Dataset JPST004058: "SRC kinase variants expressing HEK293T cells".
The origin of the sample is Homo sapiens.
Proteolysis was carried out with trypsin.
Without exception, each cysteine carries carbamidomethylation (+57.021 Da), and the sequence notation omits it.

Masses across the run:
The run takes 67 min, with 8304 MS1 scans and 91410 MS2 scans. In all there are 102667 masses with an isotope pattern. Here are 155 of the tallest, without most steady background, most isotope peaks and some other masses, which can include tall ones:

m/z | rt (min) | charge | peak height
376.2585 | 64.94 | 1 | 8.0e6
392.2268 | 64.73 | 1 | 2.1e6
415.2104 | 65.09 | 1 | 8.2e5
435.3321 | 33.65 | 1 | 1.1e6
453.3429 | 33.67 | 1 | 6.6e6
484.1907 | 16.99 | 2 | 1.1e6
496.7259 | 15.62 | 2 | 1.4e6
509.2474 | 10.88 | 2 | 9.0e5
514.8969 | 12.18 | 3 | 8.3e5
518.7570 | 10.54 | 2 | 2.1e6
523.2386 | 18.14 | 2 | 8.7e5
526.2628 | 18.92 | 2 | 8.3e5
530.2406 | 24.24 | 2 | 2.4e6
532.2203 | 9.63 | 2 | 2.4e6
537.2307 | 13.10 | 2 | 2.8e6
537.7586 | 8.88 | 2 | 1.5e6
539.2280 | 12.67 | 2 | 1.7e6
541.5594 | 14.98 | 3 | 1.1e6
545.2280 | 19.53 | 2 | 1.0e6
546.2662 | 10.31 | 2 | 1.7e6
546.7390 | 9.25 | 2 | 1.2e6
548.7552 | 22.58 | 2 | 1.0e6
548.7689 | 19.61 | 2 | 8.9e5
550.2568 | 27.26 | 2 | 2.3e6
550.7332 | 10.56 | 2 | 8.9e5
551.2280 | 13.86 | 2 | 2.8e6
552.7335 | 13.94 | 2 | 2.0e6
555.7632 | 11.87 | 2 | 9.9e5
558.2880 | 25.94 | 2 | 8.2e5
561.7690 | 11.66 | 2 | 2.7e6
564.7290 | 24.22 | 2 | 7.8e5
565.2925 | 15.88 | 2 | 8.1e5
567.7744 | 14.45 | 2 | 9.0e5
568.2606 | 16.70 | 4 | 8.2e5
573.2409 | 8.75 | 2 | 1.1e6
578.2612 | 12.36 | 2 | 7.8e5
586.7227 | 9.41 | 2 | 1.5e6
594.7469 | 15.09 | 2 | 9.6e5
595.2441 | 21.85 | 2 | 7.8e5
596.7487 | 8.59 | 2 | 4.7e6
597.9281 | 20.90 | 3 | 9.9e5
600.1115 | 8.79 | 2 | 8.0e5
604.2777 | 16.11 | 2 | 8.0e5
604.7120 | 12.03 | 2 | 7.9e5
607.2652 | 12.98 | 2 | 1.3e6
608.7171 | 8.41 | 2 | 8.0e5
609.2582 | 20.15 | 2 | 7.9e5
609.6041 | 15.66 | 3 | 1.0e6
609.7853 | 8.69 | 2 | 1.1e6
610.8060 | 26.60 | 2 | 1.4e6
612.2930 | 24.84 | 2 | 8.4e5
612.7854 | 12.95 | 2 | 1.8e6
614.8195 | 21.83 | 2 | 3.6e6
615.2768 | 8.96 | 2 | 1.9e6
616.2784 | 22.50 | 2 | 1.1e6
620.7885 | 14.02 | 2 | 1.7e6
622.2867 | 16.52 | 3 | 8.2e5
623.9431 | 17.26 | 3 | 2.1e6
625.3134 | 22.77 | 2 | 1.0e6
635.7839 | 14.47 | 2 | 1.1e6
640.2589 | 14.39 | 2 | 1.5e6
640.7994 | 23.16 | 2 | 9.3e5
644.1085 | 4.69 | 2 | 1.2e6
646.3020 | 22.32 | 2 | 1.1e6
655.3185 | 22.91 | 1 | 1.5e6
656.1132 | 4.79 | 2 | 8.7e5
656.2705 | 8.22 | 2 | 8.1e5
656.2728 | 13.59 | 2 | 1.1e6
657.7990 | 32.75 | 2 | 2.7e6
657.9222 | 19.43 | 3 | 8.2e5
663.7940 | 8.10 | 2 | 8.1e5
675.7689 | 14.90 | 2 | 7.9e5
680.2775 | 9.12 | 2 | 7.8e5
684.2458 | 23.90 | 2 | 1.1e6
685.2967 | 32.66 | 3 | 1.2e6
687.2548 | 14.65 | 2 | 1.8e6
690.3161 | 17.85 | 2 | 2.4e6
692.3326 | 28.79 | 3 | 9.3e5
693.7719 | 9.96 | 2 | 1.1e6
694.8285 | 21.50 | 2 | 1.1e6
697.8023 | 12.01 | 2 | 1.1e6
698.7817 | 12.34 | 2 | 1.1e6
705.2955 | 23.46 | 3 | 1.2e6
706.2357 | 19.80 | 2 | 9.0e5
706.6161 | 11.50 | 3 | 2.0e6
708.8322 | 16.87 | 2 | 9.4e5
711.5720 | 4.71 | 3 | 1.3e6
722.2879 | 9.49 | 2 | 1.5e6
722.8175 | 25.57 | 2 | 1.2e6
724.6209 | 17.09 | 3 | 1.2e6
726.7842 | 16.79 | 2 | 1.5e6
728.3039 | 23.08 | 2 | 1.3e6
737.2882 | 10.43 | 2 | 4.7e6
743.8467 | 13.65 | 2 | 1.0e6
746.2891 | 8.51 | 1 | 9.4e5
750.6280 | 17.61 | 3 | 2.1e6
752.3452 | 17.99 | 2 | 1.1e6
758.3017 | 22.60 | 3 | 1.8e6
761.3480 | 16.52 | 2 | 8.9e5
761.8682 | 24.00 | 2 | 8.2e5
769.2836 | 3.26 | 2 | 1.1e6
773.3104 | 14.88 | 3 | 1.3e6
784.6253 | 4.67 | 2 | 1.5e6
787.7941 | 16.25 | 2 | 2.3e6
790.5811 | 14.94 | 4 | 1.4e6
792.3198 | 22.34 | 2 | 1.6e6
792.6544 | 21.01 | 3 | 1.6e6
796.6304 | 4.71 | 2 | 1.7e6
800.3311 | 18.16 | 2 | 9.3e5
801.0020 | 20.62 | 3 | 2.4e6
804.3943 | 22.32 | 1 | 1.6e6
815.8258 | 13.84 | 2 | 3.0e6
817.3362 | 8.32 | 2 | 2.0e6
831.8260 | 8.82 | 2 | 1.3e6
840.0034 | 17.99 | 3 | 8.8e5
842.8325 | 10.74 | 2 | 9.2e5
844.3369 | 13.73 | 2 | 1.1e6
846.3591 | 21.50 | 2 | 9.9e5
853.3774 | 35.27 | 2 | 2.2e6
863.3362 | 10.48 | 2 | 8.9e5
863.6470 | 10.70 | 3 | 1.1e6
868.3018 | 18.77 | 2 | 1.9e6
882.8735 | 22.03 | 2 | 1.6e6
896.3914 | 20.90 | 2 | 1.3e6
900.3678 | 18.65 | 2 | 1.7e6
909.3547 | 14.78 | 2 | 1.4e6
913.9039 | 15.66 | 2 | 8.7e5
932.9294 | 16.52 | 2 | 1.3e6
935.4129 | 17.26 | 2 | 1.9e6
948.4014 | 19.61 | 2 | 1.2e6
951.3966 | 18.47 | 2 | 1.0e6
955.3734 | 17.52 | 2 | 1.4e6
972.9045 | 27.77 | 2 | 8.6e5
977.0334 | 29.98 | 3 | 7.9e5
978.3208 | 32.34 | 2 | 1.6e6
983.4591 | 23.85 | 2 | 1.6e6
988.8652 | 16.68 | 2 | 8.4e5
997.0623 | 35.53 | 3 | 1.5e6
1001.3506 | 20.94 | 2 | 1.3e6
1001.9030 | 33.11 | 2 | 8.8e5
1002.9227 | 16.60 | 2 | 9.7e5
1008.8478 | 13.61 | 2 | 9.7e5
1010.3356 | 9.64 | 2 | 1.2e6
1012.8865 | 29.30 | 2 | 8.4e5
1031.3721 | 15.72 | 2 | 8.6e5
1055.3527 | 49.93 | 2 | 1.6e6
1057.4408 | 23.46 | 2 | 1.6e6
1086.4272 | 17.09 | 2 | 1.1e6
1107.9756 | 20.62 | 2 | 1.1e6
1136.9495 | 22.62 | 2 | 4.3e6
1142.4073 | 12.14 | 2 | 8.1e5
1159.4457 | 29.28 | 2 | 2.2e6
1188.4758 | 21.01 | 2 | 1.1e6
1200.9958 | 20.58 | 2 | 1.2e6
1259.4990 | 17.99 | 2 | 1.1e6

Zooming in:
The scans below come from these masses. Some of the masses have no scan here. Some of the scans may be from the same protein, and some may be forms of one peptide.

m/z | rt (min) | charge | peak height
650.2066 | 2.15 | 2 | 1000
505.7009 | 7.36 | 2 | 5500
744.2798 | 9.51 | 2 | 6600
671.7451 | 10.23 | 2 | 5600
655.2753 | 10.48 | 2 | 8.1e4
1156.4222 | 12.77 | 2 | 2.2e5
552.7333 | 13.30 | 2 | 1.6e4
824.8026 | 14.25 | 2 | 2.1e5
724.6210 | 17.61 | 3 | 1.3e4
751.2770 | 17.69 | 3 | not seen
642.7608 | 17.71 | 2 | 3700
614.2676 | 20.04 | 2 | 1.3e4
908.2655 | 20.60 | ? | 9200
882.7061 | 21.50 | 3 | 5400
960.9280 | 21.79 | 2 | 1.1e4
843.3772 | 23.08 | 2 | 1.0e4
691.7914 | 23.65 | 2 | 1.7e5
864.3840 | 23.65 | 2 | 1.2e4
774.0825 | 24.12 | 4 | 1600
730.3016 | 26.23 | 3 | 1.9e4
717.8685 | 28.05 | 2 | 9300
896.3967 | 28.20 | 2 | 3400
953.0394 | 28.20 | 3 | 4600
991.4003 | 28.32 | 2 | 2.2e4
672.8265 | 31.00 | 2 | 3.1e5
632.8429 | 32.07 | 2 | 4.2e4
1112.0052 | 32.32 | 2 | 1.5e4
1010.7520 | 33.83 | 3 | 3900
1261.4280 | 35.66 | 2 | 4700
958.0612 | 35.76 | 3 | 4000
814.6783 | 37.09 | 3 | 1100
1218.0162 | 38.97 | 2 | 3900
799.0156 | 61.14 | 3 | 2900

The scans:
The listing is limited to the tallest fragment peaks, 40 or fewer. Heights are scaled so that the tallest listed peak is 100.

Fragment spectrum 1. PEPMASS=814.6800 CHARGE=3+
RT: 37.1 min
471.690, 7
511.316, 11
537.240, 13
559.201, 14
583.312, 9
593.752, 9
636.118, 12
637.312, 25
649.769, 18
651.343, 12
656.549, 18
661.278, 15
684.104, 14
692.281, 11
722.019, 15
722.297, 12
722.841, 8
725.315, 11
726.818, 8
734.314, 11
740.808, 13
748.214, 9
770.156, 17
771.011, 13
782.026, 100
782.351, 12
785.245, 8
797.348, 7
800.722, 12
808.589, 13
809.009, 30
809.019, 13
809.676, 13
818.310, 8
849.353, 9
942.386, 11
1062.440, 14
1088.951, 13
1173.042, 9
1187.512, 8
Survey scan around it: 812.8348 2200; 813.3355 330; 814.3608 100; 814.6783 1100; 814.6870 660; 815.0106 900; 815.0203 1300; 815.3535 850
Best match: DS(+79.97)FDDRGPSLNPVLDYDHGSR
P(correct): 0.45
Close rivals: DSFDDRGPS(+79.97)LNPVLDYDHGSR, 0.45
Labelled peaks, assuming the first:
| m/z | ion |
|---|---|
| 593.752 | b11-98^2 |
| 734.314 | y6 |
| 740.808 | b13^2 |
| 782.026 | precursor-98^3 |
| 797.348 | b14^2 |
| 809.009 | precursor-17^3 |
| 849.353 | y7 |
| 1062.440 | b18^2 |

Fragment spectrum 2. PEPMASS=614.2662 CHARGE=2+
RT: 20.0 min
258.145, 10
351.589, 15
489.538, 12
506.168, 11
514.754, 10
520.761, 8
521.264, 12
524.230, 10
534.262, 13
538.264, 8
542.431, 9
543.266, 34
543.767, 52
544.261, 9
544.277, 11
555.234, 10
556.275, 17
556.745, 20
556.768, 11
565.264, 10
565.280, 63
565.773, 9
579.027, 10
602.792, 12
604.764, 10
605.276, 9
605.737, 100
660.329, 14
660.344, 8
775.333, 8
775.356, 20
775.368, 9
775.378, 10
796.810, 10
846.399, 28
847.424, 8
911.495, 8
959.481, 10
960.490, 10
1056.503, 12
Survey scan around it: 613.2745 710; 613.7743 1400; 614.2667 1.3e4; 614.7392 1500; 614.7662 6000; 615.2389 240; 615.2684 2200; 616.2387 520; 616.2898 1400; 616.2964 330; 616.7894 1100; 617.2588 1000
Best match: TS(+79.97)LADQEEVR
P(correct): 0.90
Close rivals: T(+79.97)SLADQEEVR, 0.05
Labelled peaks, assuming the first:
| m/z | ion |
|---|---|
| 514.754 | y9-98^2 |
| 555.234 | y9-17^2 |
| 565.280 | precursor-98^2 |
| 660.329 | y5 |
| 775.356 | y6 |
| 846.399 | y7 |
| 959.481 | y8 |
| 960.490 | y8 isotope |

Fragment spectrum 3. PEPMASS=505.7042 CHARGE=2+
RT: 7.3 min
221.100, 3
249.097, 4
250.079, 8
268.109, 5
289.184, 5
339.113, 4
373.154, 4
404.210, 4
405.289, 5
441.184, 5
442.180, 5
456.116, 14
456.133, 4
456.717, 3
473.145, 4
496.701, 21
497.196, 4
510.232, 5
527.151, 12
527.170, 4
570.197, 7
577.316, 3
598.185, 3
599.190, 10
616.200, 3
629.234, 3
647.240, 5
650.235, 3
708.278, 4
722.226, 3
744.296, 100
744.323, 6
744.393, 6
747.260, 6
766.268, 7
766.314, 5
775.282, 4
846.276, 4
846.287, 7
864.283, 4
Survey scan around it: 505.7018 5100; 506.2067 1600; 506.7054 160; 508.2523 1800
Best match: EHPY(+79.97)DAAK
P(correct): 0.99
Close rivals: none
Labelled peaks:
| m/z | ion |
|---|---|
| 249.097 | b2-18 |
| 289.184 | y3 |
| 404.210 | y4 |
| 441.184 | y7^2 |
| 456.116 | int(PY(+79.97)D) |
| 456.717 | precursor-98^2 |
| 496.701 | precursor-18^2 |
| 497.196 | precursor-17^2 |
| 527.151 | int(PY(+79.97)DA) |
| 598.185 | int(PY(+79.97)DAA) |
| 629.234 | y5-18 |
| 647.240 | y5 |
| 722.226 | b5 |
| 744.296 | y6 |
| 846.287 | b7-18 |
| 864.283 | b7 |

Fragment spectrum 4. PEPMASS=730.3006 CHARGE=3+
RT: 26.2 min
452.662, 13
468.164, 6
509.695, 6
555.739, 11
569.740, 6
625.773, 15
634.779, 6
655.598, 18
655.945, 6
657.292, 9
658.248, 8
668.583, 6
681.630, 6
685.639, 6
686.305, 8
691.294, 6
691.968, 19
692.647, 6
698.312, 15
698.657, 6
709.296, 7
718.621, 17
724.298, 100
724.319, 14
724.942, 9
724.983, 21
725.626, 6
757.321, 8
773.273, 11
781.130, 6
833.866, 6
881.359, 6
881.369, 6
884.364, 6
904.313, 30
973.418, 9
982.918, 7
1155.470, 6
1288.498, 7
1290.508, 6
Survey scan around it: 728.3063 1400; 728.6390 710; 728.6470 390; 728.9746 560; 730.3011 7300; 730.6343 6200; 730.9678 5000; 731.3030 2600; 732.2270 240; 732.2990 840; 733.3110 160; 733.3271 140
Best match: QPSDGMERPSSLMDSS(+79.97)QEK
P(correct): 0.45
Close rivals: QPSDGMERPSSLMDS(+79.97)SQEK, 0.45
Labelled peaks, assuming the first:
| m/z | ion |
|---|---|
| 452.662 | y7^2 |
| 468.164 | b5-17 |
| 634.779 | b12-17^2 |
| 658.248 | y5 |
| 724.298 | precursor-18^3 |
| 757.321 | b14-18^2 |
| 773.273 | y6 |
| 881.359 | y15^2 |
| 884.364 | b8-17 |
| 904.313 | y7 |
| 1155.470 | b11-17 |
| 1288.498 | y11 |

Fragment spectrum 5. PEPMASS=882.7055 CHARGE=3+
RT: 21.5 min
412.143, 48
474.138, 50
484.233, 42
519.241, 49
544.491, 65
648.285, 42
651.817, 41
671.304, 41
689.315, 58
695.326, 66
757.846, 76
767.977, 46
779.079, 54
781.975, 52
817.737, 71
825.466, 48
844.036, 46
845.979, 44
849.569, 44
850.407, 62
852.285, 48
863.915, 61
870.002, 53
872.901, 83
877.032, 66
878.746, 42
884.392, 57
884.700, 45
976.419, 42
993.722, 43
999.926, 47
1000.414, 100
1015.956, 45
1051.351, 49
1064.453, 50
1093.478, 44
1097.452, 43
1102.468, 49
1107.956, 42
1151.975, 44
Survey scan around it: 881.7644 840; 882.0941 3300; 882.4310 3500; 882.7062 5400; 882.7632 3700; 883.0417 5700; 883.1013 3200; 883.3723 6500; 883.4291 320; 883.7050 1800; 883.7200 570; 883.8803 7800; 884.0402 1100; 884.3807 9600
Best match: GSSLSSESS(+79.97)PVSSPATNHSS(+79.97)PASTPK
P(correct): 0.15
Close rivals: GSSLSSESS(+79.97)PVSSPATNHS(+79.97)SPASTPK, 0.05; GSSLSSESS(+79.97)PVSS(+79.97)PATNHSSPASTPK, 0.05; none of these, 0.75
Labelled peaks, assuming the first:
| m/z | ion |
|---|---|
| 519.241 | b6 |
| 648.285 | b7 |
| 872.901 | y17^2 |
| 877.032 | precursor-17^3 |
| 999.926 | y19^2 |
| 1064.453 | y20^2 |
| 1102.468 | b23-98^2 |
| 1107.956 | y21^2 |

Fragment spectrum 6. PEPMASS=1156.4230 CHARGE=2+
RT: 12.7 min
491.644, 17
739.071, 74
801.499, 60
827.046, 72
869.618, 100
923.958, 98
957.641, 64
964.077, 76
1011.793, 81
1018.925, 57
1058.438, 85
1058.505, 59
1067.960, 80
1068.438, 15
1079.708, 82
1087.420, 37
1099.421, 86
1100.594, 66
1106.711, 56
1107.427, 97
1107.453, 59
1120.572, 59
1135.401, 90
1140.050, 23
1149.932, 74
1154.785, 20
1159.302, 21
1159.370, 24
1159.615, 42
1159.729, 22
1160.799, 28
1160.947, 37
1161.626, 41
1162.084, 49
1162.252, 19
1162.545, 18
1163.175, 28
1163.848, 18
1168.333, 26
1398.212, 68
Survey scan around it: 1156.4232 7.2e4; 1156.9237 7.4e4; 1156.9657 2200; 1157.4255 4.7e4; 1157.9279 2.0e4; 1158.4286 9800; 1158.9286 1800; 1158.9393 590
Best match: unassigned

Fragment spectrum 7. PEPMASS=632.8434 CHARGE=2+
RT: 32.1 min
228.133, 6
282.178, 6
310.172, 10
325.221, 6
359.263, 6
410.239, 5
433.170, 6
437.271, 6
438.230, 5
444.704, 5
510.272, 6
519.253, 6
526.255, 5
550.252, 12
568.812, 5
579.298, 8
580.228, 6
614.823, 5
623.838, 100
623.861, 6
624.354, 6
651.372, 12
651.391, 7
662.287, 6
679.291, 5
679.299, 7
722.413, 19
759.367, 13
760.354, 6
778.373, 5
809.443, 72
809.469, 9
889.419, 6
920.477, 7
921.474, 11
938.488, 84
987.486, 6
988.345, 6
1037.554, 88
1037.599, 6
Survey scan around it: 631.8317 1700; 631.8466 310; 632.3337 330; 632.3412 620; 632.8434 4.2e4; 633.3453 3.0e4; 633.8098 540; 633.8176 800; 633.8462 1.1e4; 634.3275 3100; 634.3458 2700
Best match: QVVESAYEVIK
P(correct): 0.99
Close rivals: none
Labelled peaks:
| m/z | ion |
|---|---|
| 228.133 | b2 |
| 310.172 | b3-17 |
| 359.263 | y3 |
| 438.230 | b4-18 |
| 510.272 | y9-18^2 |
| 526.255 | b5-17 |
| 568.812 | y10^2 |
| 623.838 | precursor-18^2 |
| 651.372 | y5 |
| 722.413 | y6 |
| 759.367 | b7-18 |
| 760.354 | b7-17 |
| 809.443 | y7 |
| 920.477 | y8-18 |
| 921.474 | y8-17 |
| 938.488 | y8 |
| 987.486 | b9-18 |
| 1037.554 | y9 |

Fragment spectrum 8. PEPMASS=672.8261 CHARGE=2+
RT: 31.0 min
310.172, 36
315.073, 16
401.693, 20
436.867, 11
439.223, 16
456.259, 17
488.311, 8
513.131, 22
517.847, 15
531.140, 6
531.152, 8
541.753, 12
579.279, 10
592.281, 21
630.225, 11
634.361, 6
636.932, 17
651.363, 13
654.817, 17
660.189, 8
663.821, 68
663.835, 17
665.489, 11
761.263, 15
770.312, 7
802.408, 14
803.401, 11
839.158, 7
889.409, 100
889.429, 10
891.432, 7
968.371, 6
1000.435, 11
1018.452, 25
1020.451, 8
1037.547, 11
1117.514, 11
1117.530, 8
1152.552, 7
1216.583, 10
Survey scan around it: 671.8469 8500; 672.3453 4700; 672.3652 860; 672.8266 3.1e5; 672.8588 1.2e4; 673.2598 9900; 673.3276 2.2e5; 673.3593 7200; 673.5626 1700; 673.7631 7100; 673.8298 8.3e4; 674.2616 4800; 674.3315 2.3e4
Against scan 7, this peptide measures about 79.97 Da heavier. Moved by the same mass: that scan's y7 to 889.409, y8 to 1018.452, y9 to 1117.514.
Best match: QVVESAY(+79.97)EVIK
P(correct): 0.95
Close rivals: none
Labelled peaks:
| m/z | ion |
|---|---|
| 310.172 | b3-17 |
| 315.073 | int(AY(+79.97)) |
| 401.693 | y6^2 |
| 439.223 | b4-17 |
| 488.311 | y4 |
| 531.152 | int(ESAY(+79.97)) |
| 663.821 | precursor-18^2 |
| 889.409 | y7 |
| 968.371 | b8-18 |
| 1000.435 | y8-18 |
| 1018.452 | y8 |
| 1117.514 | y9 |
| 1216.583 | y10 |

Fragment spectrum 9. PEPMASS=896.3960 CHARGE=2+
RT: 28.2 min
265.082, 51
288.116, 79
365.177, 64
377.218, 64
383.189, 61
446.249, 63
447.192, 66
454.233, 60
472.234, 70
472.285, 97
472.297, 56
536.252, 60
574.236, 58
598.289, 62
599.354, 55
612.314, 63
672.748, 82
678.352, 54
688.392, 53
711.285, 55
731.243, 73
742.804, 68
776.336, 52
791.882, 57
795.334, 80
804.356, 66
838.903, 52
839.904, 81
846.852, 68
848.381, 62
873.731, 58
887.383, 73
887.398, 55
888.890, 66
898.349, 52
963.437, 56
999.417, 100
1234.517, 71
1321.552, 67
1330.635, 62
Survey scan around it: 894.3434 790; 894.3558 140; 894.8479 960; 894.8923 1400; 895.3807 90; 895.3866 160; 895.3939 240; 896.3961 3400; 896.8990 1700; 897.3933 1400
Best match: IASEASFSSSEGS(+79.97)PLSR
P(correct): 0.50
Close rivals: IASEASFSSS(+79.97)EGSPLSR, 0.05; none of these, 0.45
Labelled peaks, assuming the first:
| m/z | ion |
|---|---|
| 288.116 | int(ASE) |
| 383.189 | b4-18 |
| 454.233 | b5-18 |
| 472.234 | b5 |
| 472.285 | y4 |
| 795.334 | y15-18^2 |
| 887.383 | precursor-18^2 |
| 999.417 | y9 |

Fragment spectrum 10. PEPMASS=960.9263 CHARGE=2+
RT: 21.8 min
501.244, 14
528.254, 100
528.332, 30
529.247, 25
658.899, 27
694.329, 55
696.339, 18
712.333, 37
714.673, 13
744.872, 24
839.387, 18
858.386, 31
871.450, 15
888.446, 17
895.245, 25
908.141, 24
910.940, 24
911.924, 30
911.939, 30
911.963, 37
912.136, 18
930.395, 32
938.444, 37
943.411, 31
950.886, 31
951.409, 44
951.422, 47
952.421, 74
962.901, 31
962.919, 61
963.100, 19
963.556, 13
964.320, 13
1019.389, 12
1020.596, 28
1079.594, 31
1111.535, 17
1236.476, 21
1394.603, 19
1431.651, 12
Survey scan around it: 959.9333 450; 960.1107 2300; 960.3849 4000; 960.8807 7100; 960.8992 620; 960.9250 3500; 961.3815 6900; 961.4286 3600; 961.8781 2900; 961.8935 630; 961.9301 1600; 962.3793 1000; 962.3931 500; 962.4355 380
Best match: RQQDPSPGS(+79.97)NLGGGDDLK
P(correct): 0.55
Close rivals: none of these, 0.45
Labelled peaks:
| m/z | ion |
|---|---|
| 528.254 | b4 |
| 694.329 | b6-18 |
| 712.333 | b6 |
| 888.446 | y9 |
| 911.939 | precursor-98^2 |
| 952.421 | precursor-17^2 |
| 1111.535 | y12-98 |

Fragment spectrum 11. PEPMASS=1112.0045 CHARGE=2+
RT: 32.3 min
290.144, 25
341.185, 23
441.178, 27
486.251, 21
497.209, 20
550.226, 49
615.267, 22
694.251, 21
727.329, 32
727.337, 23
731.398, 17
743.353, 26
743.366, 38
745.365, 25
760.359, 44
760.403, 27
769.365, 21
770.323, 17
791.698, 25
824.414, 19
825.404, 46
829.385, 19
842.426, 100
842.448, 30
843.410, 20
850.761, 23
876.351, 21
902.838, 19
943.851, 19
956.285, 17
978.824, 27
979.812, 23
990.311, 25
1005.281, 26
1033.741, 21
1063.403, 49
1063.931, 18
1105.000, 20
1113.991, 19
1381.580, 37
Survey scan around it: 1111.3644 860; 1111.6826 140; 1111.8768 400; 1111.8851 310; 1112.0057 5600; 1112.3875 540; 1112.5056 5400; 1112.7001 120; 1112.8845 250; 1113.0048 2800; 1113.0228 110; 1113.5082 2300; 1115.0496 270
Best match: ASEIDQVVPAAQSS(+79.97)PINCEK
P(correct): 0.85
Close rivals: ASEIDQVVPAAQS(+79.97)SPINCEK, 0.05
Labelled peaks, assuming the first:
| m/z | ion |
|---|---|
| 550.226 | y4 |
| 743.353 | b7 |
| 760.359 | y6 |
| 824.414 | b8-18 |
| 825.404 | b8-17 |
| 829.385 | y7-98 |
| 842.426 | b8 |
| 1381.580 | y12 |

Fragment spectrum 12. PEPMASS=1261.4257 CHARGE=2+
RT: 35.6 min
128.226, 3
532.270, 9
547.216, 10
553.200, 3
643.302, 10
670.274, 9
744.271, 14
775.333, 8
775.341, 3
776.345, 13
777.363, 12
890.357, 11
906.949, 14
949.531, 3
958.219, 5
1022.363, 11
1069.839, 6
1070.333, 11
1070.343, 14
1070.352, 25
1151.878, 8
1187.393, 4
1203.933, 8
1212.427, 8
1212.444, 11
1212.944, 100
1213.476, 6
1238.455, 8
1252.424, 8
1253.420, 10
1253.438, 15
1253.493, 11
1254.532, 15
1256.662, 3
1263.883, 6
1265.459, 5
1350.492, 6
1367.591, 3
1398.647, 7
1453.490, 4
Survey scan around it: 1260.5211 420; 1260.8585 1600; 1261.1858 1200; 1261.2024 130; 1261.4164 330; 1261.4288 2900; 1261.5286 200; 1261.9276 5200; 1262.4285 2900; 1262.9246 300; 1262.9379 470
Best match: GYYYDLDDSY(+79.97)DES(+79.97)DEEEVR
P(correct): 0.40
Close rivals: GYYYDLDDS(+79.97)YDES(+79.97)DEEEVR, 0.30; GYYYDLDDS(+79.97)Y(+79.97)DESDEEEVR, 0.20
Labelled peaks, assuming the first:
| m/z | ion |
|---|---|
| 532.270 | y4 |
| 547.216 | b4 |
| 643.302 | y5-18 |
| 775.333 | b6 |
| 776.345 | y6 |
| 890.357 | b7 |
| 1069.839 | y16^2 |
| 1070.333 | y16^2 isotope |
| 1070.343 | y16^2 isotope |
| 1187.393 | y9 |
| 1212.444 | precursor-98^2 |
| 1252.424 | precursor-18^2 |

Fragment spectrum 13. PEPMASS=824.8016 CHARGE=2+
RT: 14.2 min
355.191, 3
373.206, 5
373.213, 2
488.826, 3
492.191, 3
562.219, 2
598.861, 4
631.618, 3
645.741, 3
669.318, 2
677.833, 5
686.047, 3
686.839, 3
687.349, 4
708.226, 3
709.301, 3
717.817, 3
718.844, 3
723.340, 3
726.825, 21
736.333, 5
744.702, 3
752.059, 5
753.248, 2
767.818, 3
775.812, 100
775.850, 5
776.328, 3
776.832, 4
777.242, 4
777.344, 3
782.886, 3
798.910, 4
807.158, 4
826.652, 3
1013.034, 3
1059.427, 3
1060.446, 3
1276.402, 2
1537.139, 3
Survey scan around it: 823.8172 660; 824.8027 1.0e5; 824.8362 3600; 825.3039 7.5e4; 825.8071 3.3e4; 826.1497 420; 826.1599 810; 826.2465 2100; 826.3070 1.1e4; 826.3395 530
Best match: no peptide assigned

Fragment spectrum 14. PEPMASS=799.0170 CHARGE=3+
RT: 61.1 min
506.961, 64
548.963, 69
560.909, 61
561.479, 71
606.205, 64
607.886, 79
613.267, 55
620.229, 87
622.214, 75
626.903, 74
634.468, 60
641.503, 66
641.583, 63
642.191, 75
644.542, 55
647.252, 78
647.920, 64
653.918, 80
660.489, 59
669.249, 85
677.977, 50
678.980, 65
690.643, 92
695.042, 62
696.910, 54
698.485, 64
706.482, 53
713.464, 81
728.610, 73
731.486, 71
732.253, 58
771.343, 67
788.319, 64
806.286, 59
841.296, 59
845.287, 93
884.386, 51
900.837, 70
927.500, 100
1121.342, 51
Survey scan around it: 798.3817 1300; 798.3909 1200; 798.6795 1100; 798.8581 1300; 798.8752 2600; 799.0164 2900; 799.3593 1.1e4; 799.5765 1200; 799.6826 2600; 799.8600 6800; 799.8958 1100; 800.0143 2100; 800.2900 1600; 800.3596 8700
Best match: no confident match

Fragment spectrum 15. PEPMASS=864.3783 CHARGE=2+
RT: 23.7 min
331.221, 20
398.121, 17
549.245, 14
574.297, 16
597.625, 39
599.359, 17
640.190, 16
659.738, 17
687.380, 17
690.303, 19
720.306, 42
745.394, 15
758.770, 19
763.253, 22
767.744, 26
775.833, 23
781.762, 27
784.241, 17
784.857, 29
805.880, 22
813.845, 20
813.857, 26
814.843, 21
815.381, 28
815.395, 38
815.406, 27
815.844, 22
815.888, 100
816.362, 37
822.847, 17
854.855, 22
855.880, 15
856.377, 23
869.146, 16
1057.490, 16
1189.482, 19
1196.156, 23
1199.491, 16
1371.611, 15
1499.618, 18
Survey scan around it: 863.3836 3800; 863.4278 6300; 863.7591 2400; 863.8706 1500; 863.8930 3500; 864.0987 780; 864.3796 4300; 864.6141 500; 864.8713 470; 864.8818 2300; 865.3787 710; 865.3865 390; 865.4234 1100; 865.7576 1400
Best match: TKGDS(+79.97)DEEVIQDGVR
P(correct): 0.50
Close rivals: T(+79.97)KGDSDEEVIQDGVR, 0.10; none of these, 0.40
Labelled peaks, assuming the first:
| m/z | ion |
|---|---|
| 574.297 | y5 |
| 687.380 | y6 |
| 813.857 | y14^2 |
| 815.395 | precursor-98^2 |
| 855.880 | precursor-17^2 |
| 856.377 | precursor-17^2 isotope |

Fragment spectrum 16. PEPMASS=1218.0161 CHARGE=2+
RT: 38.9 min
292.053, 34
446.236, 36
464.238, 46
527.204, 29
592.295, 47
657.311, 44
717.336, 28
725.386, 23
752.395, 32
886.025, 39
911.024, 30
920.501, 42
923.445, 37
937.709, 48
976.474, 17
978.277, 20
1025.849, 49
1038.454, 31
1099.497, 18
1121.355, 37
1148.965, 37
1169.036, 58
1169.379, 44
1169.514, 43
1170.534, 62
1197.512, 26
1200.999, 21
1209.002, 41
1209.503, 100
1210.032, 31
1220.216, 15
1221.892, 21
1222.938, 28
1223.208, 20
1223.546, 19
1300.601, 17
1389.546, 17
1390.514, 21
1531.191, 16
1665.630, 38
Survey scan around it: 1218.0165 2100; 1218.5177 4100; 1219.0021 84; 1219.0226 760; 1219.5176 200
Best match: LSLNNDIFEANSDS(+79.97)DQQSETK
P(correct): 0.45
Close rivals: LSLNNDIFEANS(+79.97)DSDQQSETK, 0.15; none of these, 0.40
Labelled peaks, assuming the first:
| m/z | ion |
|---|---|
| 464.238 | y4 |
| 592.295 | y5 |
| 657.311 | b6 |
| 752.395 | b7-18 |
| 1169.036 | precursor-98^2 |
| 1209.002 | precursor-18^2 |
| 1209.503 | precursor-17^2 |
| 1300.601 | b12-18 |
| 1665.630 | y14 |

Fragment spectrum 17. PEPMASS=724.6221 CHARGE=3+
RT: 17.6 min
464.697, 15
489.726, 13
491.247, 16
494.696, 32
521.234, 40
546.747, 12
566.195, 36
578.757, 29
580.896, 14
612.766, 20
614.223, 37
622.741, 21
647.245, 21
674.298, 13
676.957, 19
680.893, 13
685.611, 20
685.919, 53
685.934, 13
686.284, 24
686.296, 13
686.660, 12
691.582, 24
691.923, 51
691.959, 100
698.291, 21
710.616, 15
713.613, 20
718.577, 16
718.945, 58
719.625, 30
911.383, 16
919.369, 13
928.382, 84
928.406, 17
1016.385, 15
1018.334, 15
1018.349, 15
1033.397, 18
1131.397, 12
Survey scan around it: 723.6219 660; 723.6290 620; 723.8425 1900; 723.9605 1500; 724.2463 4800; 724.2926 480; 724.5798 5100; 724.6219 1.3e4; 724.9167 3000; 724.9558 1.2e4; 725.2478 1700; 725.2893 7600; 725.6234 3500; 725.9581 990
Best match: TLHCEGTEINS(+79.97)DDEQESK
P(correct): 0.80
Close rivals: TLHCEGTEINSDDEQES(+79.97)K, 0.10
Labelled peaks, assuming the first:
| m/z | ion |
|---|---|
| 464.697 | b8^2 |
| 491.247 | y4 |
| 521.234 | b9^2 |
| 566.195 | y9^2 |
| 612.766 | b11-98^2 |
| 614.223 | y10-17^2 |
| 622.741 | y10^2 |
| 691.959 | precursor-98^3 |
| 698.291 | b6 |
| 718.945 | precursor-17^3 |
| 919.369 | y8-98 |
| 928.382 | b8 |
| 1033.397 | y9-98 |
| 1131.397 | y9 |

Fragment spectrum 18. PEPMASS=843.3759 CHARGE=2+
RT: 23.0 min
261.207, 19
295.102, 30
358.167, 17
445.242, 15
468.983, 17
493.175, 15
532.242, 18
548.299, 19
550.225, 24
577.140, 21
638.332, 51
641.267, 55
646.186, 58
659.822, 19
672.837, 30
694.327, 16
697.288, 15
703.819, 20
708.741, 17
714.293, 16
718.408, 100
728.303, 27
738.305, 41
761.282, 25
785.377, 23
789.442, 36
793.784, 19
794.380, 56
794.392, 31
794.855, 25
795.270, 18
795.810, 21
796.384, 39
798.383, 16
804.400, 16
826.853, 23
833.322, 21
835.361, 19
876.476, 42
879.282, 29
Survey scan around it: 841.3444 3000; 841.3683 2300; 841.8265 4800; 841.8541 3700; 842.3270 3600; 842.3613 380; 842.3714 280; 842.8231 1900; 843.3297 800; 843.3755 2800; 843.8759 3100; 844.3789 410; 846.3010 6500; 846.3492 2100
Best match: ENS(+79.97)PSSQSAGLSSINK
P(correct): 0.80
Close rivals: ENSPS(+79.97)SQSAGLSSINK, 0.05; none of these, 0.15
Labelled peaks, assuming the first:
| m/z | ion |
|---|---|
| 548.299 | y5 |
| 638.332 | y13^2 |
| 672.837 | y14-98^2 |
| 718.408 | y7 |
| 789.442 | y8 |
| 794.380 | precursor-98^2 |
| 876.476 | y9 |
| 879.282 | b8-18 |

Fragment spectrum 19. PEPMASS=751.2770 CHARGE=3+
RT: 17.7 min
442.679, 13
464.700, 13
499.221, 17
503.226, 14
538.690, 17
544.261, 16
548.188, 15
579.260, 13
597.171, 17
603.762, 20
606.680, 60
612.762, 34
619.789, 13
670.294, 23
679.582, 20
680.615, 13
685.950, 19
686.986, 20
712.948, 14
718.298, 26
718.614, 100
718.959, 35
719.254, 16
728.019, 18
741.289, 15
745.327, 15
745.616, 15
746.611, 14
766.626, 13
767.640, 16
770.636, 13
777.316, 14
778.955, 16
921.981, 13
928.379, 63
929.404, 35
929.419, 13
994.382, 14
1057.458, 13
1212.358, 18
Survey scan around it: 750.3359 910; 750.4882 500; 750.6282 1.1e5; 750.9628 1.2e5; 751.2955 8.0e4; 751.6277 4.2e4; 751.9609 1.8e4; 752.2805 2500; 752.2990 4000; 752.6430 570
Best match: TLHCEGTEINS(+79.97)DDEQES(+79.97)K
P(correct): 0.60
Close rivals: none of these, 0.40
Labelled peaks:
| m/z | ion |
|---|---|
| 464.700 | b8^2 |
| 597.171 | y9-18^2 |
| 612.762 | b11-98^2 |
| 670.294 | b12-98^2 |
| 718.614 | precursor-98^3 |
| 928.379 | b8 |

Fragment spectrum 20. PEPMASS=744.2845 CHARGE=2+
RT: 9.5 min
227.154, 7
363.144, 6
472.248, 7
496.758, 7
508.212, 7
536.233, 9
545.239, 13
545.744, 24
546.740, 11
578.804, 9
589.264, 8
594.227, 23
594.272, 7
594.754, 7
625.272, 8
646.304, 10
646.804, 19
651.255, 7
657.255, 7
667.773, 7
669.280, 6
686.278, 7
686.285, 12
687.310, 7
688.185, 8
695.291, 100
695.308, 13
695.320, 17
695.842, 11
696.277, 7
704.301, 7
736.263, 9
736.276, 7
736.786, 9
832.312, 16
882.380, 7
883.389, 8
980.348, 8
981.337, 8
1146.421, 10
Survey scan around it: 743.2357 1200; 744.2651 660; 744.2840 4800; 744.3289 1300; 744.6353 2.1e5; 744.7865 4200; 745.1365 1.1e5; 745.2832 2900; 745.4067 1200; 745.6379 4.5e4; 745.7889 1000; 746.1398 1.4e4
Best match: GNEPGSDRS(+79.97)PS(+79.97)PK
P(correct): 0.50
Close rivals: GNEPGS(+79.97)DRSPS(+79.97)PK, 0.35
Labelled peaks, assuming the first:
| m/z | ion |
|---|---|
| 508.212 | y4 |
| 545.239 | y10-98^2 |
| 594.227 | y10^2 |
| 657.255 | b7 |
| 695.291 | precursor-98^2 |
| 882.380 | b9-98 |
| 980.348 | b9 |
| 1146.421 | b11-98 |

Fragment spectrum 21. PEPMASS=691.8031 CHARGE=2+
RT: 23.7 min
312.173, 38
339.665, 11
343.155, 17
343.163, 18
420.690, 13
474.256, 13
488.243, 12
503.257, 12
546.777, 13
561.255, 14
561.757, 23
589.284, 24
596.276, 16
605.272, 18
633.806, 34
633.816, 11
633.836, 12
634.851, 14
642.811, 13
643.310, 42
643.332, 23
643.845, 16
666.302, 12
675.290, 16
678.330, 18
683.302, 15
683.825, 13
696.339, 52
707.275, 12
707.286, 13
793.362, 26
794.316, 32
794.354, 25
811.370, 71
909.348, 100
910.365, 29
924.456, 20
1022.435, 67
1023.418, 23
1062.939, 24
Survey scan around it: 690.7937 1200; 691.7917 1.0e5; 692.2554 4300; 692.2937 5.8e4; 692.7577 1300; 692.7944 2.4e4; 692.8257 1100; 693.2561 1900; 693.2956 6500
Best match: SSSVLDSS(+79.97)LDHR
P(correct): 0.95
Close rivals: SSSVLDS(+79.97)SLDHR, 0.05
Labelled peaks, assuming the first:
| m/z | ion |
|---|---|
| 312.173 | y2 |
| 343.163 | b4-18 |
| 474.256 | b5 |
| 561.255 | y9^2 |
| 589.284 | b6 |
| 642.811 | precursor-98^2 |
| 696.339 | y6-98 |
| 707.286 | y5 |
| 794.316 | y6 |
| 811.370 | y7-98 |
| 909.348 | y7 |
| 924.456 | y8-98 |
| 1022.435 | y8 |

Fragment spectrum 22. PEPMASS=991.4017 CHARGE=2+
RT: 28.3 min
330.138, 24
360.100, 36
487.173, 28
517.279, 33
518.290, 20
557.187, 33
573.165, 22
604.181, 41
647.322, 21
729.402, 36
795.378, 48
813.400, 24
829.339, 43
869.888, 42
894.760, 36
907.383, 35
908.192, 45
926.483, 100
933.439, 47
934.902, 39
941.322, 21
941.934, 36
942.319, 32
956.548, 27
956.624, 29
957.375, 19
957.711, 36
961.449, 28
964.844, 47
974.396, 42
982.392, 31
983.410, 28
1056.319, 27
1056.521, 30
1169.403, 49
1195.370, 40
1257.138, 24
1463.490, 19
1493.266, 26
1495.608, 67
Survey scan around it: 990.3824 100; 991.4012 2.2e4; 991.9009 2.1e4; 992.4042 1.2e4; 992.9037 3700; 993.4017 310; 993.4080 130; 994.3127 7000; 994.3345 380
Best match: DNQESS(+79.97)DAELSSSEYIK
P(correct): 0.40
Close rivals: DNQES(+79.97)SDAELSSSEYIK, 0.20; none of these, 0.40
Labelled peaks, assuming the first:
| m/z | ion |
|---|---|
| 330.138 | a3 |
| 487.173 | b4 |
| 557.187 | b5-17 |
| 813.400 | y7 |
| 926.483 | y8 |
| 982.392 | precursor-18^2 |
| 1056.319 | b9 |
| 1169.403 | b10 |
| 1495.608 | y13 |

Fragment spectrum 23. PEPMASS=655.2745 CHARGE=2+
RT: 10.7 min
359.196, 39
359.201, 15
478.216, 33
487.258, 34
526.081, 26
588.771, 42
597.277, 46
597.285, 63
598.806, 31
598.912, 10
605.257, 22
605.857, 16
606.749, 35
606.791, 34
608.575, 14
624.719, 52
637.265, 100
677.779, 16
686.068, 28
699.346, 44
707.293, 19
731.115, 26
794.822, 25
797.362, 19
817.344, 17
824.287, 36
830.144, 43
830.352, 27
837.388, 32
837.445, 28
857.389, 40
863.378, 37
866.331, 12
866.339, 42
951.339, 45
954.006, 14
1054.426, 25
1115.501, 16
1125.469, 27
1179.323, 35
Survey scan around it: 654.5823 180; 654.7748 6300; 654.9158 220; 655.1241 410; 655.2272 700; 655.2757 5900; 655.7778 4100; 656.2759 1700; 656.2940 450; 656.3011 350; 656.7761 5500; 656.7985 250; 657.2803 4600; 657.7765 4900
Best match: PSATSS(+79.97)PDQPSR
P(correct): 0.85
Close rivals: PSATS(+79.97)SPDQPSR, 0.05; PSAT(+79.97)SSPDQPSR, 0.05
Labelled peaks, assuming the first:
| m/z | ion |
|---|---|
| 359.201 | y3 |
| 487.258 | y4 |
| 606.749 | y11^2 |
| 699.346 | y6 |
| 866.339 | y7 |
| 951.339 | b9 |
| 1054.426 | y9 |
| 1125.469 | y10 |

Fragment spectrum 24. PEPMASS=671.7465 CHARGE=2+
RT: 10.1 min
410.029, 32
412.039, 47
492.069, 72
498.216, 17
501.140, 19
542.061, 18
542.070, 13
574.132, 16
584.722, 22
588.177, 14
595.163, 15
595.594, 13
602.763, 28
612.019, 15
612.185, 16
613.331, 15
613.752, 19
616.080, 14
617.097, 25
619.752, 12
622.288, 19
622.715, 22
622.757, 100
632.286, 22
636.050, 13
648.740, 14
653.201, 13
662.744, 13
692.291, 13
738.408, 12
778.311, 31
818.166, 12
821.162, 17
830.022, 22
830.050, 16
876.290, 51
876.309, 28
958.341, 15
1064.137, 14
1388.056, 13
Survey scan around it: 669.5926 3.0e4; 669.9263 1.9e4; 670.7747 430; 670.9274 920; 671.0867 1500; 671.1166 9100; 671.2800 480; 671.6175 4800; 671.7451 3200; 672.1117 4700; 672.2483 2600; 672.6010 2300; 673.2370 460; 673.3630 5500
Best match: SSSSHS(+79.97)PGS(+79.97)PPR
P(correct): 0.60
Close rivals: SSSS(+79.97)HS(+79.97)PGSPPR, 0.10; SSS(+79.97)SHS(+79.97)PGSPPR, 0.05; none of these, 0.25
Labelled peaks, assuming the first:
| m/z | ion |
|---|---|
| 584.722 | y10^2 |
| 622.757 | precursor-98^2 |
| 653.201 | b6 |
| 662.744 | precursor-18^2 |
| 876.290 | b9-98 |

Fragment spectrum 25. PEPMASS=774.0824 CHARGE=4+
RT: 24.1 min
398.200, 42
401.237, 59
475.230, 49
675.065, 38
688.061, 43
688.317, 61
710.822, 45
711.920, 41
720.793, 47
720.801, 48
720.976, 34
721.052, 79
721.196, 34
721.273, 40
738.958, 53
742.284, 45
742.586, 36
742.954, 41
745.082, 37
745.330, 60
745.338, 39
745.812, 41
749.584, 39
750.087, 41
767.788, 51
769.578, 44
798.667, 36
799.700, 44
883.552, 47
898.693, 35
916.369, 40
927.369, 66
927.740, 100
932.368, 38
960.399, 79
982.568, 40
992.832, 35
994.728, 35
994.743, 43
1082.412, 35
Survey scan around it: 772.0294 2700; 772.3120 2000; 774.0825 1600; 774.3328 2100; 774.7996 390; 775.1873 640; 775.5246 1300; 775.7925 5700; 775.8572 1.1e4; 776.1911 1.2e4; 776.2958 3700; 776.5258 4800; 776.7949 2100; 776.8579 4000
Best match: no peptide assigned

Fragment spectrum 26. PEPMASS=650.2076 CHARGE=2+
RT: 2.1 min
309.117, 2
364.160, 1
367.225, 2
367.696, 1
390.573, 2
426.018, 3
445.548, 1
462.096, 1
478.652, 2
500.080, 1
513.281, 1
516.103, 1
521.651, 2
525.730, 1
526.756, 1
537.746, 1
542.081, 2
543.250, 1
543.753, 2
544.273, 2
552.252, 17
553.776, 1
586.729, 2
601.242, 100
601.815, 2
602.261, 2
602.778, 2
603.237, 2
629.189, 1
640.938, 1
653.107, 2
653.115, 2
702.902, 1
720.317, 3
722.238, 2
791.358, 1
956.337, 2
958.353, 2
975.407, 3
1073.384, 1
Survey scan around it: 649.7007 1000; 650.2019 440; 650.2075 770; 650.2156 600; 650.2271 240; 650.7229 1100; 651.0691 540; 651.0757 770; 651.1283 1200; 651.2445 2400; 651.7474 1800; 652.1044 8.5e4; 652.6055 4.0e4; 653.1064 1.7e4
Best match: NCS(+79.97)ASTS(+79.97)QER
P(correct): 0.25
Close rivals: NCS(+79.97)AS(+79.97)TSQER, 0.15; NCS(+79.97)AST(+79.97)SQER, 0.10; NCSAS(+79.97)TS(+79.97)QER, 0.05; none of these, 0.45
Labelled peaks, assuming the first: none

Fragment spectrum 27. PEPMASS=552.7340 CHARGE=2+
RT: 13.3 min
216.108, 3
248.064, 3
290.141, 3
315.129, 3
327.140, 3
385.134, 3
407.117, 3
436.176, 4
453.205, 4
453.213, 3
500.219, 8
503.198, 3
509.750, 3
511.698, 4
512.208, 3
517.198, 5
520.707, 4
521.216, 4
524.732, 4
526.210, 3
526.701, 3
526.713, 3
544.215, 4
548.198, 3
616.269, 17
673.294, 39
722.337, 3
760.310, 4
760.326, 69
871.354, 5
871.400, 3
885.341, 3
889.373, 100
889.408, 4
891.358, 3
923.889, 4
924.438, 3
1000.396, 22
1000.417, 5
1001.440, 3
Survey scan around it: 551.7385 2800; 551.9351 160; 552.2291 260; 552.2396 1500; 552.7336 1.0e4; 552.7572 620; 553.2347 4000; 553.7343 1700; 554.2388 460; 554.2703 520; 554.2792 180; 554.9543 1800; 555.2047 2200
Best match: SQESGYYDR
P(correct): 0.99
Close rivals: none
Labelled peaks:
| m/z | ion |
|---|---|
| 290.141 | y2 |
| 436.176 | y3-17 |
| 453.213 | y3 |
| 500.219 | y8-18^2 |
| 544.215 | precursor-17^2 |
| 616.269 | y4 |
| 673.294 | y5 |
| 760.326 | y6 |
| 871.354 | y7-18 |
| 889.373 | y7 |
| 1000.396 | y8-17 |

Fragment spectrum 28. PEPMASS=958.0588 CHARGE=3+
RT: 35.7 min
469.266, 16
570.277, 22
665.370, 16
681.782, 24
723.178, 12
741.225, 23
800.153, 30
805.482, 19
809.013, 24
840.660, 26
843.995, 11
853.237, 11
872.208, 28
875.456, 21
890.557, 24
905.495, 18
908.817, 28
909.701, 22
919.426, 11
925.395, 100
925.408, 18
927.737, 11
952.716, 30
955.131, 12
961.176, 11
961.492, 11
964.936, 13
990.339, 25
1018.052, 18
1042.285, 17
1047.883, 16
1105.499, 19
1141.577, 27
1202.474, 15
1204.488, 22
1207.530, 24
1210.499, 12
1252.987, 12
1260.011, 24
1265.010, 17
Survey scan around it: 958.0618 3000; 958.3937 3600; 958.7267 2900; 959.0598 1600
Best match: GPSLNPVLDYDHGSRSQESGY(+79.97)Y(+79.97)DR
P(correct): 0.15
Close rivals: GPSLNPVLDY(+79.97)DHGSRSQESGY(+79.97)YDR, 0.10; GPSLNPVLDY(+79.97)DHGSRSQESGYY(+79.97)DR, 0.10; GPSLNPVLDYDHGSRSQES(+79.97)GYY(+79.97)DR, 0.05; none of these, 0.60
Labelled peaks, assuming the first:
| m/z | ion |
|---|---|
| 665.370 | b7 |
| 875.456 | b9-18 |
| 908.817 | y14^2 |
| 925.395 | precursor-98^3 |
| 990.339 | y15^2 |
| 1047.883 | y16^2 |
| 1202.474 | y19^2 |

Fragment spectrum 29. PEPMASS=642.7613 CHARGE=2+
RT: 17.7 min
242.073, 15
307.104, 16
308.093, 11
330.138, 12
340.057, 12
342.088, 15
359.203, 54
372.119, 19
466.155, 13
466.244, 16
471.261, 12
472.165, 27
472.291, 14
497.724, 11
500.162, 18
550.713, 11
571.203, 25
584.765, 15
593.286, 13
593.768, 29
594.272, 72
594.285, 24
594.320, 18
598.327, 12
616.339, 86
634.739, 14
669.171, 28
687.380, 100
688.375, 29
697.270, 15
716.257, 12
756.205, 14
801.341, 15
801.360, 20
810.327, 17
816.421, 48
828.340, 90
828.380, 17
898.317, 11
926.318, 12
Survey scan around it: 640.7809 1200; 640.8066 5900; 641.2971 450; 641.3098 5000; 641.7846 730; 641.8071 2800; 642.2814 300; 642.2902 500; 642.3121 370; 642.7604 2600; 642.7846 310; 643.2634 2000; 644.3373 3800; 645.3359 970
Best match: GS(+79.97)DEEASGIPSR
P(correct): 0.99
Close rivals: none
Labelled peaks:
| m/z | ion |
|---|---|
| 242.073 | b3-98 |
| 340.057 | b3 |
| 359.203 | y3 |
| 472.291 | y4 |
| 500.162 | b5-98 |
| 571.203 | b6-98 |
| 593.768 | precursor-98^2 |
| 598.327 | y6-18 |
| 616.339 | y6 |
| 669.171 | b6 |
| 687.380 | y7 |
| 756.205 | b7 |
| 816.421 | y8 |
| 828.340 | b9-98 |
| 898.317 | a9 |
| 926.318 | b9 |

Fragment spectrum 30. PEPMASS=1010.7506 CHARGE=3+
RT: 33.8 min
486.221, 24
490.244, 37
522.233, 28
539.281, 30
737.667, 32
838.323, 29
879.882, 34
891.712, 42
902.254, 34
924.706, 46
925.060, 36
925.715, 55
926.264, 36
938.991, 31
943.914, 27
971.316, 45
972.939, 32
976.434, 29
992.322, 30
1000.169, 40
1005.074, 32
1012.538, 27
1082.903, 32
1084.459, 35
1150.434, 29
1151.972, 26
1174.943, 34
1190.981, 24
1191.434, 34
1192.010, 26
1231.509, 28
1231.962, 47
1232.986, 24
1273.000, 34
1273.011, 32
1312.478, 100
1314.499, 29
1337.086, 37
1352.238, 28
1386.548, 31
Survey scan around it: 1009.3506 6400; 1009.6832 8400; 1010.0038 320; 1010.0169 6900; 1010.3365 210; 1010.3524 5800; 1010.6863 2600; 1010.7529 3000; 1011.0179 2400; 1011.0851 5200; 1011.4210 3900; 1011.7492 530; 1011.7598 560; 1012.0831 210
Best match: SATPEPVTDNRDVEDMELS(+79.97)DVEDDGSK
P(correct): 0.45
Close rivals: SATPEPVT(+79.97)DNRDVEDMELSDVEDDGSK, 0.05; none of these, 0.50
Labelled peaks, assuming the first:
| m/z | ion |
|---|---|
| 486.221 | b5 |
| 943.914 | b17^2 |
| 1005.074 | precursor-17^3 |
| 1174.943 | y20^2 |
| 1190.981 | b21^2 |
| 1273.011 | y22^2 |
| 1337.086 | y24-98^2 |

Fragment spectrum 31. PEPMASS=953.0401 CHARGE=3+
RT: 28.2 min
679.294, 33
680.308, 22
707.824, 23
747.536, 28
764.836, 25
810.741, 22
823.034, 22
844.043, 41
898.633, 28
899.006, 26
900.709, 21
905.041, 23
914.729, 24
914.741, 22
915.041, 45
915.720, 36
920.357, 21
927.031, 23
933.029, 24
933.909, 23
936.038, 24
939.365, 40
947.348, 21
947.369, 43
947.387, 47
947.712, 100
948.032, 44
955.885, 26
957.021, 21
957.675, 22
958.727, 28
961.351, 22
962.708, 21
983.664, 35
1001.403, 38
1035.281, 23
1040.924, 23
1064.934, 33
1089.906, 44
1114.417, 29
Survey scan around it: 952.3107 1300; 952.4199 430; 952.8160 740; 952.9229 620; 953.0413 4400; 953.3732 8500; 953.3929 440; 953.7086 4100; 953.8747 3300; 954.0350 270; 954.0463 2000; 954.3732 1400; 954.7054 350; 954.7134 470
Best match: DTSENADGQSDENKDDYT(+79.97)IPDEYR
P(correct): 0.25
Close rivals: DTSENADGQSDENKDDY(+79.97)TIPDEYR, 0.15; DTSENADGQS(+79.97)DENKDDYTIPDEYR, 0.10; DTS(+79.97)ENADGQSDENKDDYTIPDEYR, 0.05; none of these, 0.45
Labelled peaks, assuming the first:
| m/z | ion |
|---|---|
| 679.294 | y5 |
| 947.369 | precursor-17^3 |
| 947.712 | precursor-17^3 isotope |
| 1040.924 | b19-98^2 |
| 1089.906 | b19^2 |

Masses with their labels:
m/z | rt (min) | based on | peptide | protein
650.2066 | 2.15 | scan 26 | NCS(+79.97)ASTS(+79.97)QER (only a guess) | a variant or close relative of ARL6IP4, if the peptide is right
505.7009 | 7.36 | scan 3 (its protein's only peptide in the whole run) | EHPY(+79.97)DAAK | ATP6V1F (rests on one peptide)
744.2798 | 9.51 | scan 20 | GNEPGSDRS(+79.97)PS(+79.97)PK (site uncertain) | a variant or close relative of RPRD2
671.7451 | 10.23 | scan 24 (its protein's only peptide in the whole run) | SSSSHS(+79.97)PGS(+79.97)PPR (uncertain) | ATP7B, if the peptide is right (rests on one peptide)
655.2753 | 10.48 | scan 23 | PSATSS(+79.97)PDQPSR (site uncertain) | MTMR3
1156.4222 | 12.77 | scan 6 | unknown | -
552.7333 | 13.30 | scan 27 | SQESGYYDR | MATR3
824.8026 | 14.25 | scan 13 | unknown | -
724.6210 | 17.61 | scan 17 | TLHCEGTEINS(+79.97)DDEQESK (site uncertain) | NCAPG
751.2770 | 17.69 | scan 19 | TLHCEGTEINS(+79.97)DDEQES(+79.97)K (uncertain) | NCAPG, if the peptide is right
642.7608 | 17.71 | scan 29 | GS(+79.97)DEEASGIPSR | PPAN
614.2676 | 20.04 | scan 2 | TS(+79.97)LADQEEVR (site uncertain) | ATP8A1
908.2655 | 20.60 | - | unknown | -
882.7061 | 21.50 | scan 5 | GSSLSSESS(+79.97)PVSSPATNHSS(+79.97)PASTPK (only a guess) | GSE1, if the peptide is right
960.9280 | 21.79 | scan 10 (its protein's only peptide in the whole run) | RQQDPSPGS(+79.97)NLGGGDDLK (uncertain) | CBFB, if the peptide is right (rests on one peptide)
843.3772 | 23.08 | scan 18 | ENS(+79.97)PSSQSAGLSSINK (site uncertain) | ZNF106
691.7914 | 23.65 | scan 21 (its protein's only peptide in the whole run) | SSSVLDSS(+79.97)LDHR (site uncertain) | CFAP97 (rests on one peptide)
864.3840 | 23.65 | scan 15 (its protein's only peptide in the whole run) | TKGDS(+79.97)DEEVIQDGVR (uncertain) | ISCA1, if the peptide is right (rests on one peptide)
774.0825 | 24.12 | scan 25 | unknown | -
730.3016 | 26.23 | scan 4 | QPSDGMERPSSLMDSS(+79.97)QEK (site uncertain) | RPRD2
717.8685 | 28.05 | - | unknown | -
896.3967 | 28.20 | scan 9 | IASEASFSSSEGS(+79.97)PLSR (uncertain) | KIZ, if the peptide is right
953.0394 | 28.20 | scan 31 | DTSENADGQSDENKDDYT(+79.97)IPDEYR (only a guess) | MATR3, if the peptide is right
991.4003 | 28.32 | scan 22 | DNQESS(+79.97)DAELSSSEYIK (only a guess) | CHAMP1, if the peptide is right
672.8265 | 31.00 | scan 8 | QVVESAY(+79.97)EVIK | LDHA
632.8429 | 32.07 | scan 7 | QVVESAYEVIK | LDHA
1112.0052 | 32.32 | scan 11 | ASEIDQVVPAAQSS(+79.97)PINCEK (site uncertain) | USP1
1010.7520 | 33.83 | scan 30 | SATPEPVTDNRDVEDMELS(+79.97)DVEDDGSK (only a guess) | RPRD2, if the peptide is right
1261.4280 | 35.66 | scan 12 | GYYYDLDDSY(+79.97)DES(+79.97)DEEEVR (site uncertain) | GSE1
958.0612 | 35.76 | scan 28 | GPSLNPVLDYDHGSRSQESGY(+79.97)Y(+79.97)DR (only a guess) | MATR3, if the peptide is right
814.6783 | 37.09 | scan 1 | DS(+79.97)FDDRGPSLNPVLDYDHGSR (site uncertain) | MATR3
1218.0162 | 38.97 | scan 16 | LSLNNDIFEANSDS(+79.97)DQQSETK (only a guess) | MPHOSPH8, if the peptide is right
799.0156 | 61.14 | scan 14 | unknown | -

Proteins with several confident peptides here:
- Scans 1 and 27: 2 peptides of Matrin-3 (MATR3, P43243). These scans cover residues 187-216 of its 847 residues. Scans 28 and 31 may belong here too.
- Scans 4 and 20: 2 peptides of Regulation of nuclear pre-mRNA domain-containing protein 2 (RPRD2, Q5VT52) or of its close relatives. Scan 30 may belong here too.